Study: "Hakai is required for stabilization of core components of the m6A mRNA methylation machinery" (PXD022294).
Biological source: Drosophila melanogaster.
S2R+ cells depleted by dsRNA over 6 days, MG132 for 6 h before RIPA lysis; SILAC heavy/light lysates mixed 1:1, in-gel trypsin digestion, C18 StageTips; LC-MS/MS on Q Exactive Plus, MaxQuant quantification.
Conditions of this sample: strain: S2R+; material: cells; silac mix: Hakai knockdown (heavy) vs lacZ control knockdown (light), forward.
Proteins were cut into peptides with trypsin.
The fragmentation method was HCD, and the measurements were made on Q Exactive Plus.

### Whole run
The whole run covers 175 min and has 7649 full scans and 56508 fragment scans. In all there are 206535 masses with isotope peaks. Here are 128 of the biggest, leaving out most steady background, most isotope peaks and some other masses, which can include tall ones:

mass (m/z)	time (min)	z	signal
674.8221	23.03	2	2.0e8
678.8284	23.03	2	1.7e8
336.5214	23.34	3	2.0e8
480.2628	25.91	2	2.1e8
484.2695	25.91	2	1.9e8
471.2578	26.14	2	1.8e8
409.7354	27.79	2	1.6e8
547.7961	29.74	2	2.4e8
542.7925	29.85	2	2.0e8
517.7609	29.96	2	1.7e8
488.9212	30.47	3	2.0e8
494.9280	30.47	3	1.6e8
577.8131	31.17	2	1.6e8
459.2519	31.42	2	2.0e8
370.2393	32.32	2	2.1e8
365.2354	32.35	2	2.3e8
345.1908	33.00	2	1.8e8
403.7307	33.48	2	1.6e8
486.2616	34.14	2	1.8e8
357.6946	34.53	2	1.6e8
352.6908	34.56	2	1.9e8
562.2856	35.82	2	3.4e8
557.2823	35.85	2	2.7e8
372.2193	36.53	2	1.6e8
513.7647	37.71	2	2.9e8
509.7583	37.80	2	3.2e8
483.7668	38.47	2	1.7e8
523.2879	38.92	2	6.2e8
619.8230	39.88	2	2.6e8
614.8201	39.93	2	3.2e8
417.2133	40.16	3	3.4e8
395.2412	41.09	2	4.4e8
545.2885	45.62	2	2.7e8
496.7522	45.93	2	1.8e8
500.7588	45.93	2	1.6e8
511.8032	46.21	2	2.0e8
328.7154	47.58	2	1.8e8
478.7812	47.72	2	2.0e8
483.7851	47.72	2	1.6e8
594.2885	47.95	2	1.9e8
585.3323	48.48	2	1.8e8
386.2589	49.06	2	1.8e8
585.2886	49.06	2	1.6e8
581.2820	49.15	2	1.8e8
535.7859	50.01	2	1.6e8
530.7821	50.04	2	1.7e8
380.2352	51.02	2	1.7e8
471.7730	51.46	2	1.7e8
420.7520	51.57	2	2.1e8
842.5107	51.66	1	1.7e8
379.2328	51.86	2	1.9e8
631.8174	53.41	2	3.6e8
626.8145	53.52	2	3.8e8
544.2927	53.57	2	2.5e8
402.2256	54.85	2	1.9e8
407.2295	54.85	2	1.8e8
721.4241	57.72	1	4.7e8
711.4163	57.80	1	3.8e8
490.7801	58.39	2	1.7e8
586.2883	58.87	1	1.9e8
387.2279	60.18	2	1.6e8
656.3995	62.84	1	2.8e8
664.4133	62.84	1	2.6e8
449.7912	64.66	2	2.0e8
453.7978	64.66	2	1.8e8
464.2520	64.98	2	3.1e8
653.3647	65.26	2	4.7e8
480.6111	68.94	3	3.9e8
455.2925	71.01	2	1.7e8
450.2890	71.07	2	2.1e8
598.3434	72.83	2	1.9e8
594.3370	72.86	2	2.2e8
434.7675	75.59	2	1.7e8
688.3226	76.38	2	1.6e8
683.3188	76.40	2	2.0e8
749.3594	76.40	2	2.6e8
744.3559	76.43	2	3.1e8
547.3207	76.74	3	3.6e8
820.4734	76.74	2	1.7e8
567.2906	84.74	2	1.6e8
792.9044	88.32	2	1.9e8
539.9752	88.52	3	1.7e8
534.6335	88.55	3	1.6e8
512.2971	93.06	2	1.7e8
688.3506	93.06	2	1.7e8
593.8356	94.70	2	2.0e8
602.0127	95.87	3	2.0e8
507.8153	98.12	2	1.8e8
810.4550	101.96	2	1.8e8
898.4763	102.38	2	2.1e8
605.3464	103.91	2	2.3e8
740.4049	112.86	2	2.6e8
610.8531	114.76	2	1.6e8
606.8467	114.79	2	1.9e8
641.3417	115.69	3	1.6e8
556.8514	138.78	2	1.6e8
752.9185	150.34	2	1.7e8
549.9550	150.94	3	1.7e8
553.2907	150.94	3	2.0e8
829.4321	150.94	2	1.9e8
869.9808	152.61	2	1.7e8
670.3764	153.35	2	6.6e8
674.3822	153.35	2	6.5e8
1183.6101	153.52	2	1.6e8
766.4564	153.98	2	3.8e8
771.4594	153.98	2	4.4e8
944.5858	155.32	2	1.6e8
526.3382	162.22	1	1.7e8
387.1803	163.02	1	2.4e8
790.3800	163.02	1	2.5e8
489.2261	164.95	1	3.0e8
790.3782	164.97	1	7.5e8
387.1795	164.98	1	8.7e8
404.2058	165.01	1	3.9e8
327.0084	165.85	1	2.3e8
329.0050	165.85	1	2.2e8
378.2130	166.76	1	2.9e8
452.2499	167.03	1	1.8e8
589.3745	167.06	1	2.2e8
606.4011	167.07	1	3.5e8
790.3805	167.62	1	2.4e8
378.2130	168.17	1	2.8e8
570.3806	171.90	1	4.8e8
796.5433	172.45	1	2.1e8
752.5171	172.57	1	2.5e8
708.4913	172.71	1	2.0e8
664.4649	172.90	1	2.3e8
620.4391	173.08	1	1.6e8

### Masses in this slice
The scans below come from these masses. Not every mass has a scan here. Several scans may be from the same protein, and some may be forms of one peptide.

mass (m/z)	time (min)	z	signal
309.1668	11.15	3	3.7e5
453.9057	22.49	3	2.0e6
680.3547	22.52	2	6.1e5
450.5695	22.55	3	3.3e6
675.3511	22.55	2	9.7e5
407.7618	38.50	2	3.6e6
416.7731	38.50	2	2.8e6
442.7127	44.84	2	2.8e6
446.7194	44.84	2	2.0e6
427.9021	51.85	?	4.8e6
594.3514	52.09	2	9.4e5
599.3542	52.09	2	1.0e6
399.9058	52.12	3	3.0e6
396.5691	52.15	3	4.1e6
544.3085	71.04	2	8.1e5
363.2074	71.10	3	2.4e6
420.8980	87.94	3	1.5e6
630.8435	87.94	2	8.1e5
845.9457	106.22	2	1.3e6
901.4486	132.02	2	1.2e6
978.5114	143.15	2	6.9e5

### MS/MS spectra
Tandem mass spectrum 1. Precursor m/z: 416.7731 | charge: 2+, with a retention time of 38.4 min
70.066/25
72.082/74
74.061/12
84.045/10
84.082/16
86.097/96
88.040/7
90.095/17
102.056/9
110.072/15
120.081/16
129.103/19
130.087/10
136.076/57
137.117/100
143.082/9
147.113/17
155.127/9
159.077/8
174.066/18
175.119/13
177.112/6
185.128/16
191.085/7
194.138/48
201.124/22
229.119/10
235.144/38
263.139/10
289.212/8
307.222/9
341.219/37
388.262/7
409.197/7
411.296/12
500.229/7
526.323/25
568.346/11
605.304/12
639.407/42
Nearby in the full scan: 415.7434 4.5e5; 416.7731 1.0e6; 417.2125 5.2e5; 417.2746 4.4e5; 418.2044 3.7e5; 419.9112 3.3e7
Putative IDs:
* GK(+8.01)LDIIR(+10.01): 0.99
Protein: GH06117p (pst, Q8IQ80)
Assignments: y1 at 185.13, y3 at 411.30, y4 at 526.32, y5 at 639.41, y6^2+ at 388.26, b2 at 194.14, b3 at 307.22, b2-17 at 177.11, b3-18 at 289.21, immonium L/I at 86.10, immonium D at 88.04

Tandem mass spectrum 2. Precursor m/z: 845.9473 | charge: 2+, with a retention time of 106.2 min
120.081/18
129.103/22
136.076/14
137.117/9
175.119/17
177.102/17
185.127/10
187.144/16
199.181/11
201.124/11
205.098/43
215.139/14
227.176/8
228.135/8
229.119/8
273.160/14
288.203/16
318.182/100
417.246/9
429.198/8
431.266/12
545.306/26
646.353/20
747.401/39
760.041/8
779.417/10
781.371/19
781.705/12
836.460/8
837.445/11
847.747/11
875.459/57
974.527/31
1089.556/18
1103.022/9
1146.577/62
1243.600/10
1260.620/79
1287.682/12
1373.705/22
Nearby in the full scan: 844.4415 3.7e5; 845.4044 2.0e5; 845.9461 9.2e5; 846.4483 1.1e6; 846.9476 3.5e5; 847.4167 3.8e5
Putative IDs:
* GFLLNGDVQTTGAELR: 0.99
Protein: GH06117p (pst, Q8IQ80)
Assignments: y1 at 175.12, y2 at 288.20, y3 at 417.25, y6 at 646.35, y7 at 747.40, y8 at 875.46, y9 at 974.53, y10 at 1089.56, y12 at 1260.62, y13 at 1373.71, b2 at 205.10, b3 at 318.18, b4 at 431.27, b5 at 545.31, b11 at 1146.58, y12-17 at 1243.60, a2 at 177.10, internal LL-28 at 199.18, internal LL at 227.18, internal LN at 228.14, immonium F at 120.08

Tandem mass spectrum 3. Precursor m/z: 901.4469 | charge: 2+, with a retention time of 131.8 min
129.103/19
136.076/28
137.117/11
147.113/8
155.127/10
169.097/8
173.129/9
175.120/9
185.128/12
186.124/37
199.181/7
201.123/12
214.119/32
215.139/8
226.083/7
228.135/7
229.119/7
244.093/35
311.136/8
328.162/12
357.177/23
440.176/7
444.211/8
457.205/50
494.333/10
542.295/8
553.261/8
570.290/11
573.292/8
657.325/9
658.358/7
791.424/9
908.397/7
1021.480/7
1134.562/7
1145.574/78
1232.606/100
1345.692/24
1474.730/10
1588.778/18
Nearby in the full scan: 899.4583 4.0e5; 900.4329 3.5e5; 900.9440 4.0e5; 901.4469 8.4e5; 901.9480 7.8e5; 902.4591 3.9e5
Putative IDs:
* NVNEISPQEFNDLFK(+8.01): 0.99
Protein: GH06117p (pst, Q8IQ80)
Assignments: y1 at 155.13, y6 at 791.42, y9 at 1145.57, y9^2+ at 573.29, y10 at 1232.61, y11 at 1345.69, y12 at 1474.73, y13 at 1588.78, b2 at 214.12, b3 at 328.16, b4 at 457.21, b5 at 570.29, b6 at 657.33, y1-18 at 137.12, b3-17 at 311.14, b4-17 at 440.18, b5-17 at 553.26, a2 at 186.12, a5 at 542.30, internal IS-28 at 173.13, internal IS at 201.12, internal NE-18 at 226.08, internal DL at 229.12, internal NE at 244.09, internal NEI at 357.18, internal NEIS at 444.21

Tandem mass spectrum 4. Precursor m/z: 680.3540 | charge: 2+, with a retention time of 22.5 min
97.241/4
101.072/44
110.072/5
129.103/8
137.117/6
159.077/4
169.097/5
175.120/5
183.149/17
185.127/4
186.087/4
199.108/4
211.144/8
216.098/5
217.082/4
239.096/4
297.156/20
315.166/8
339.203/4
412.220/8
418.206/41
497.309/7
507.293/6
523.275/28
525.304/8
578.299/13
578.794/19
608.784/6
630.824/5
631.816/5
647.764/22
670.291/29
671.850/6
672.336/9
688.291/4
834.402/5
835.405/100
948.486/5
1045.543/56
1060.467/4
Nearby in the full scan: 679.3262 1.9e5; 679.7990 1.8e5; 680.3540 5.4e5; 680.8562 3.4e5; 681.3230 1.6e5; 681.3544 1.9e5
Putative IDs:
* VSQPIPGSHAGSGR(+10.01): 0.85
Protein: GH06117p (pst, Q8IQ80)
Assignments: y1 at 185.13, y9 at 835.41, y9^2+ at 418.21, y10 at 948.49, y11 at 1045.54, y11^2+ at 523.28, y13^2+ at 630.82, b3 at 315.17, b4 at 412.22, b5 at 525.30, y12-18^2+ at 578.30, y12-17^2+ at 578.79, b2-18 at 169.10, b3-18 at 297.16, b5-18 at 507.29, a5 at 497.31, internal PI-28 at 183.15, internal PI at 211.14, internal SQ at 216.10, internal QPI at 339.20, immonium Q at 101.07, immonium H at 110.07

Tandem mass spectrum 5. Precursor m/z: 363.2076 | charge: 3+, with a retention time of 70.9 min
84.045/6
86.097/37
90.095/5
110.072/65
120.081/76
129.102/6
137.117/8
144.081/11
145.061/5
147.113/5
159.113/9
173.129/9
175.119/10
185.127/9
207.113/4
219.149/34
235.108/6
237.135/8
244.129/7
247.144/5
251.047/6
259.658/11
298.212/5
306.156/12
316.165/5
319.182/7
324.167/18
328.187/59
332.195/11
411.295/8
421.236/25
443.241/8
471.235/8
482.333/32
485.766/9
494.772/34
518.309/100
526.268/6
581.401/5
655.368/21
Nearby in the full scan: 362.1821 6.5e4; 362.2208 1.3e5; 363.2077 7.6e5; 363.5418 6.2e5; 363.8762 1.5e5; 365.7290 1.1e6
Putative IDs:
* VFSVHPVFR: 0.99
Protein: GH06117p (pst, Q8IQ80)
Assignments: y1 at 175.12, y4 at 518.31, y4^2+ at 259.66, y5 at 655.37, y5^2+ at 328.19, y7^2+ at 421.24, y8^2+ at 494.77, b2 at 247.14, y8-18^2+ at 485.77, b3-18 at 316.17, a2 at 219.15, internal FS-28 at 207.11, internal FS at 235.11, internal VH at 237.14, internal SVH-18 at 306.16, internal SVH at 324.17, internal FSVH at 471.24, immonium H at 110.07, immonium F at 120.08

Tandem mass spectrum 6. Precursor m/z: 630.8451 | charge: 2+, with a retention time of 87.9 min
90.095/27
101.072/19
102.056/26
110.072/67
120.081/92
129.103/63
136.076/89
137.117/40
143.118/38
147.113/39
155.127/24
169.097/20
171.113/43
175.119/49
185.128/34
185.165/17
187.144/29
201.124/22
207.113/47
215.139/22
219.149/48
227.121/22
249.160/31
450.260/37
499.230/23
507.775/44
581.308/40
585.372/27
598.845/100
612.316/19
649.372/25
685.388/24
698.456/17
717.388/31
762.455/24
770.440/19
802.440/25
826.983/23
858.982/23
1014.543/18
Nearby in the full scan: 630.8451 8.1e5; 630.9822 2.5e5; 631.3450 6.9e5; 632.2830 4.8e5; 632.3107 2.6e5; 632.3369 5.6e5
Putative IDs:
* VFDHIM(+15.99)LLTR: 0.99
Protein: GH06117p (pst, Q8IQ80)
Assignments: y1 at 175.12, y5 at 649.37, y6 at 762.46, y7^2+ at 450.26, y8 at 1014.54, y8^2+ at 507.78, y9^2+ at 581.31, b4 at 499.23, b5 at 612.32, y5-64 at 585.37, y6-64 at 698.46, a2 at 219.15, precursor-64^2+ at 598.85, immonium H at 110.07, immonium F at 120.08

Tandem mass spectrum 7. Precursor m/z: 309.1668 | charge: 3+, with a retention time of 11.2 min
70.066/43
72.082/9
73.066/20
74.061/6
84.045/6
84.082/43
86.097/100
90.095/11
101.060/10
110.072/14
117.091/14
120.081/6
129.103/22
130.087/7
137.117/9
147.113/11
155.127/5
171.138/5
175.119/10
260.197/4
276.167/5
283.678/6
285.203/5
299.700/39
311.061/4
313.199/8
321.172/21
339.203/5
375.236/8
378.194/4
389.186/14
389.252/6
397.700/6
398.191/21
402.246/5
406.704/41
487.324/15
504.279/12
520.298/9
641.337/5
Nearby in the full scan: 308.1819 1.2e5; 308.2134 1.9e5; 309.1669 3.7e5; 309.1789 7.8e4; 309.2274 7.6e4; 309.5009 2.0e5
Putative IDs:
* LGNHEVTR: 0.99
Protein: GH06117p (pst, Q8IQ80)
Assignments: y1 at 175.12, y2 at 276.17, y3 at 375.24, y4 at 504.28, y5 at 641.34, y5^2+ at 321.17, y6^2+ at 378.19, y7^2+ at 406.70, y7-18^2+ at 397.70, y7-17^2+ at 398.19, immonium V at 72.08, immonium T at 74.06, immonium E-18 at 84.05, immonium L/I at 86.10, immonium H at 110.07

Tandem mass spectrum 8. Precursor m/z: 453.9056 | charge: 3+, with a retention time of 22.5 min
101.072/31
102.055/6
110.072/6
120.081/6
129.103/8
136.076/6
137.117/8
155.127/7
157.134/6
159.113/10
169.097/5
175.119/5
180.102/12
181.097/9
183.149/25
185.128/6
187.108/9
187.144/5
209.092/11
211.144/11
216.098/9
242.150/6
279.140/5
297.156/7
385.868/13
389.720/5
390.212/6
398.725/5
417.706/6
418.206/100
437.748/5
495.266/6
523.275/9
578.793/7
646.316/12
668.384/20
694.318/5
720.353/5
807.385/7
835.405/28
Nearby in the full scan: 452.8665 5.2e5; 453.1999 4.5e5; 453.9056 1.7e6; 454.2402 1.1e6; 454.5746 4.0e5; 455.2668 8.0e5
The same neutral mass as scan 4, in a different charge state and at about the same time. The peaks in common include scan 4's y1, y9, y9^2+ and y11^2+.
Putative IDs:
* VSQPIPGSHAGSGR(+10.01): 0.80
Protein: GH06117p (pst, Q8IQ80), if the peptide is right
Assignments: y1 at 185.13, y2 at 242.15, y9 at 835.41, y9^2+ at 418.21, y11^2+ at 523.28, b2 at 187.11, y12-17^2+ at 578.79, b2-18 at 169.10, b3-18 at 297.16, a2 at 159.11, internal PI-28 at 183.15, internal PI at 211.14, internal SQ at 216.10, immonium Q at 101.07, immonium H at 110.07

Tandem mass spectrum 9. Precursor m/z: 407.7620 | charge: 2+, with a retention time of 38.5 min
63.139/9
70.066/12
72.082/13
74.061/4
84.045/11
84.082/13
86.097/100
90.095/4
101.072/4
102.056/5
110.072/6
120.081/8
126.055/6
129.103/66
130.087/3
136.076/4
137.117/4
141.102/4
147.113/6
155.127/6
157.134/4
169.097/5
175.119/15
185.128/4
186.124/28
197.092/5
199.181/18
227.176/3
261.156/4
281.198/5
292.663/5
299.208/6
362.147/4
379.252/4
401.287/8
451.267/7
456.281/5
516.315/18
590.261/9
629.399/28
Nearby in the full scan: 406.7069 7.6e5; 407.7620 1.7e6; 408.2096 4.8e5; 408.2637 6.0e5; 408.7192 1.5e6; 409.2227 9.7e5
Putative IDs:
* GKLDIIR: 0.85
Protein: GH06117p (pst, Q8IQ80)
Assignments: y1 at 175.12, y3 at 401.29, y4 at 516.32, y5 at 629.40, y6^2+ at 379.25, b2 at 186.12, b3 at 299.21, b2-17 at 169.10, b3-18 at 281.20, internal II-28 at 199.18, internal II at 227.18, immonium K-17 at 84.08, immonium L/I at 86.10

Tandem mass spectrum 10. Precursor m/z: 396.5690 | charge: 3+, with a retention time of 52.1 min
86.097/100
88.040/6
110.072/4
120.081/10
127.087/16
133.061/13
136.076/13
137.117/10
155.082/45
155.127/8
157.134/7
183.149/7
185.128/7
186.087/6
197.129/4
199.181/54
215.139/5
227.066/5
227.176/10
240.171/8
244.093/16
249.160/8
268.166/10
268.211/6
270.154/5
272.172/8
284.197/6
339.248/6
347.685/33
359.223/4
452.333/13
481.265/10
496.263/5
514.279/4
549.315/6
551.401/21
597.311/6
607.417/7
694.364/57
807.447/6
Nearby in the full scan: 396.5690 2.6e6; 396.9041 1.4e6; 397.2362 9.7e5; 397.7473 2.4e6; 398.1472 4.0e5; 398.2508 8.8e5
Putative IDs:
* LIGPLPTSHPR: 0.99
Protein: GH06117p (pst, Q8IQ80)
Assignments: y2 at 272.17, y4 at 496.26, y5 at 597.31, y6 at 694.36, y6^2+ at 347.69, y7 at 807.45, y9^2+ at 481.27, b2 at 227.18, b3 at 284.20, a2 at 199.18, internal GP-28 at 127.09, internal GP at 155.08, internal IGP at 268.17, immonium L/I at 86.10, immonium H at 110.07

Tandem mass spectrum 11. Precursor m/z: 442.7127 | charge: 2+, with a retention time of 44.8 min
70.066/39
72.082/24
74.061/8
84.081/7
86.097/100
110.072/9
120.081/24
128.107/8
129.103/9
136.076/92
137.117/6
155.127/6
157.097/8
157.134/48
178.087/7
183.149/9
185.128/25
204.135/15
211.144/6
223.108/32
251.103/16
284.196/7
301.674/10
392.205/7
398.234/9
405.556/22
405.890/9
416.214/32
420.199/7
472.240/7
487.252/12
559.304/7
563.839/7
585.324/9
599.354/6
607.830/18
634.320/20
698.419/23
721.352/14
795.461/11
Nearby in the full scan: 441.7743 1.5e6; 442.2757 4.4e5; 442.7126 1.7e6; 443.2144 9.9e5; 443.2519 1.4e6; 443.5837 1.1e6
Putative IDs:
* YSFAPDGK: 0.99
Protein: GH06117p (pst, Q8IQ80)
Assignments: y2 at 204.14, y4 at 416.21, y5 at 487.25, y6 at 634.32, y7 at 721.35, b2 at 251.10, y1-18 at 129.10, a2 at 223.11, immonium P at 70.07, immonium K-17 at 84.08, immonium F at 120.08, immonium Y at 136.08

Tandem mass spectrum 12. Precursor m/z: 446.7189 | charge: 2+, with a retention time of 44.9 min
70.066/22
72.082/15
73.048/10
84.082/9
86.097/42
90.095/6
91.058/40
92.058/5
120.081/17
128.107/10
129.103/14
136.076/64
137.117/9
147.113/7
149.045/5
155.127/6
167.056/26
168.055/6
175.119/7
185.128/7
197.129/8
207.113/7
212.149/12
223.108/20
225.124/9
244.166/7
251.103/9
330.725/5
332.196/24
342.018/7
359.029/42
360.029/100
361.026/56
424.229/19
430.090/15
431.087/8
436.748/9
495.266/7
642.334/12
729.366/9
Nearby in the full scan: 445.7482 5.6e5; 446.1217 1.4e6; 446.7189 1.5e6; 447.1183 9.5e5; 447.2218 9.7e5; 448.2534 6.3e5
Relative to scan 11, this peptide measures about 8.01 Da heavier. Shared peaks include that scan's b2. Shifted by that mass: that scan's y2 to 212.15, y4 to 424.23, y5 to 495.27, y6 to 642.33, y7 to 729.37.
Putative IDs:
* YSFAPDGK(+8.01): 0.95
Protein: GH06117p (pst, Q8IQ80)
Assignments: y1 at 155.13, y2 at 212.15, y4 at 424.23, y5 at 495.27, y6 at 642.33, y7 at 729.37, b2 at 251.10, y1-18 at 137.12, a2 at 223.11, immonium P at 70.07, immonium F at 120.08, immonium Y at 136.08

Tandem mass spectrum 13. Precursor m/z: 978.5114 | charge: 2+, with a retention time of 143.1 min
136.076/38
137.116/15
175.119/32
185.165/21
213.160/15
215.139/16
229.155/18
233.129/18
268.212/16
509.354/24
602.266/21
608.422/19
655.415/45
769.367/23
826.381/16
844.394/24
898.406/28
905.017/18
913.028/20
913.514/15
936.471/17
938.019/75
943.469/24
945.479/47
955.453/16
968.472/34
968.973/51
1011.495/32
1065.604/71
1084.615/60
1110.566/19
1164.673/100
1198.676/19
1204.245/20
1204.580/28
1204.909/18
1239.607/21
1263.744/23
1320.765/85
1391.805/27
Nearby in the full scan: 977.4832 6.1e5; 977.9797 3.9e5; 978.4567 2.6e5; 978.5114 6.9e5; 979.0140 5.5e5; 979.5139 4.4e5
Putative IDs:
* VYFM(+15.99)SLNPNAFPGLLQK isolated at M+1: 0.60
Protein: GH06117p (pst, Q8IQ80), if the peptide is right
Assignments: y6 at 655.42, y10 at 1084.62, y11 at 1198.68, b8 at 968.47, immonium Y at 136.08

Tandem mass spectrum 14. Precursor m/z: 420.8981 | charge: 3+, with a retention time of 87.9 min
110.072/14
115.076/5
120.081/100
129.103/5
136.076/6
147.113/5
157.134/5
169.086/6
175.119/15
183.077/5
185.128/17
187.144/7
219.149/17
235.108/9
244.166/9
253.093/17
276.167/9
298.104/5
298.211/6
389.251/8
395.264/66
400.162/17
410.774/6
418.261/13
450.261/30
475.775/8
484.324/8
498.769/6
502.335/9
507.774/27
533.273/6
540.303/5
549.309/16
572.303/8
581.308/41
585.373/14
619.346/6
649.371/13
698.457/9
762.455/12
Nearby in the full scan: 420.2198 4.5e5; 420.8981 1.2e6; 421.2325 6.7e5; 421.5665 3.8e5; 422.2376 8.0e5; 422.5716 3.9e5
Same neutral mass as scan 6, in a different charge state and at about the same time. The peaks in common include that scan's y1, y5, y6, y7^2+, y8^2+ and y9^2+.
Putative IDs:
* VFDHIM(+15.99)LLTR: 0.99
Protein: GH06117p (pst, Q8IQ80)
Assignments: y1 at 175.12, y2 at 276.17, y3 at 389.25, y4 at 502.34, y5 at 649.37, y6 at 762.46, y7^2+ at 450.26, y8^2+ at 507.77, y9^2+ at 581.31, y4-18 at 484.32, y5-64 at 585.37, y6-64 at 698.46, y7-64^2+ at 418.26, y8-64^2+ at 475.78, y8-18^2+ at 498.77, y9-64^2+ at 549.31, y9-18^2+ at 572.30, a2 at 219.15, internal DH at 253.09, internal FDH at 400.16, immonium H at 110.07, immonium F at 120.08

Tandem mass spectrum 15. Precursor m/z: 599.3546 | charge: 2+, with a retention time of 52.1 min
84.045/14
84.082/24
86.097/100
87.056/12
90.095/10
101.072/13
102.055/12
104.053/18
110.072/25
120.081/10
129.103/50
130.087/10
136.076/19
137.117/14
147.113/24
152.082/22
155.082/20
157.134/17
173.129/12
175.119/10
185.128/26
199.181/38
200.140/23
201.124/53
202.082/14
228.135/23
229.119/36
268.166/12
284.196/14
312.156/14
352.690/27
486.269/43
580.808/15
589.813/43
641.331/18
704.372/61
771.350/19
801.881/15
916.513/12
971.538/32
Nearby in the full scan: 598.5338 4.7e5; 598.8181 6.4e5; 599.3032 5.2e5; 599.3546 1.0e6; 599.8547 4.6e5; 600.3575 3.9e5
Relative to scan 10, this peptide measures about 10.01 Da heavier. Recurring here: that scan's b3. Shifted by that mass, divided by the ion's charge: scan 10's y6 to 704.37, y6^2+ to 352.69, y9^2+ to 486.27.
Putative IDs:
* LIGPLPTSHPR(+10.01): 0.98
Protein: GH06117p (pst, Q8IQ80)
Assignments: y1 at 185.13, y6 at 704.37, y6^2+ at 352.69, y9 at 971.54, y9^2+ at 486.27, b3 at 284.20, b9 at 916.51, a2 at 199.18, internal IGP at 268.17, immonium L/I at 86.10, immonium H at 110.07

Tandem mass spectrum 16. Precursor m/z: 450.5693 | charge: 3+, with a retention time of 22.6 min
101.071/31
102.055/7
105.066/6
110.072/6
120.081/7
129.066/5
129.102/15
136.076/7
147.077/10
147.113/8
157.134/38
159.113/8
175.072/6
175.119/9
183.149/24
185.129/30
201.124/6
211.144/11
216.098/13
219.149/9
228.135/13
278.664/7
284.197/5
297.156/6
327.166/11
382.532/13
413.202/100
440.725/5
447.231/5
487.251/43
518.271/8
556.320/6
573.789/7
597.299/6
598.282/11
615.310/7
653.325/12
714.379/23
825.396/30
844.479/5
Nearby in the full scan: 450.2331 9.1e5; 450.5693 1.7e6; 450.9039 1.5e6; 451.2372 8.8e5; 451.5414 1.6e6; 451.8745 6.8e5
Against scan 4, the neutral mass is about 10.01 Da lighter. Moved by the same mass, divided by the ion's charge: scan 4's y1 to 175.12, y9 to 825.40, y9^2+ to 413.20, y11^2+ to 518.27.
Putative IDs:
* VSQPIPGSHAGSGR: 0.90
Protein: GH06117p (pst, Q8IQ80)
Assignments: y1 at 175.12, y5 at 447.23, y9 at 825.40, y9^2+ at 413.20, y11^2+ at 518.27, y12-17^2+ at 573.79, b3-18 at 297.16, a2 at 159.11, internal AGS at 216.10, immonium Q at 101.07, immonium H at 110.07

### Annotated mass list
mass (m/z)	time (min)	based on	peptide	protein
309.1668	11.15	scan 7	LGNHEVTR	pst
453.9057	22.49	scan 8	VSQPIPGSHAGSGR(+10.01) (uncertain)	pst, if the peptide is right
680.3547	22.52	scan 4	VSQPIPGSHAGSGR(+10.01)	pst
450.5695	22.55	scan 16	VSQPIPGSHAGSGR	pst
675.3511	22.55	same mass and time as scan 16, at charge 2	VSQPIPGSHAGSGR	pst
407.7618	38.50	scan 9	GKLDIIR	pst
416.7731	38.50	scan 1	GK(+8.01)LDIIR(+10.01)	pst
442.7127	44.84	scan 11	YSFAPDGK	pst
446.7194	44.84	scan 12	YSFAPDGK(+8.01)	pst
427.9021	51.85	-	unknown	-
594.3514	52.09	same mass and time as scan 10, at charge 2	LIGPLPTSHPR	pst
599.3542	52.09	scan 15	LIGPLPTSHPR(+10.01)	pst
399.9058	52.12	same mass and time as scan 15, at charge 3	LIGPLPTSHPR(+10.01)	pst
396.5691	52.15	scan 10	LIGPLPTSHPR	pst
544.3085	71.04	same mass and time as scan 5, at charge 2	VFSVHPVFR	pst
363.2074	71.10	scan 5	VFSVHPVFR	pst
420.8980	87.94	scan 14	VFDHIM(+15.99)LLTR	pst
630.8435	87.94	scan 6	VFDHIM(+15.99)LLTR	pst
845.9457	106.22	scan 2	GFLLNGDVQTTGAELR	pst
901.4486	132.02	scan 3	NVNEISPQEFNDLFK(+8.01)	pst
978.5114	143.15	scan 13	VYFM(+15.99)SLNPNAFPGLLQK isolated at M+1 (uncertain)	pst, if the peptide is right

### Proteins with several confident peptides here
- Scans 1, 2, 3, 4, 5, 6, 7, 9, 10, 11, 12, 14, 15 and 16: 9 peptides of GH06117p (pst, Q8IQ80). These scans cover residues 5-12, 149-157, 448-469, 481-504, 519-532, 544-554 and 613-622 of its 707 residues. Scans 8 and 13 may belong here too.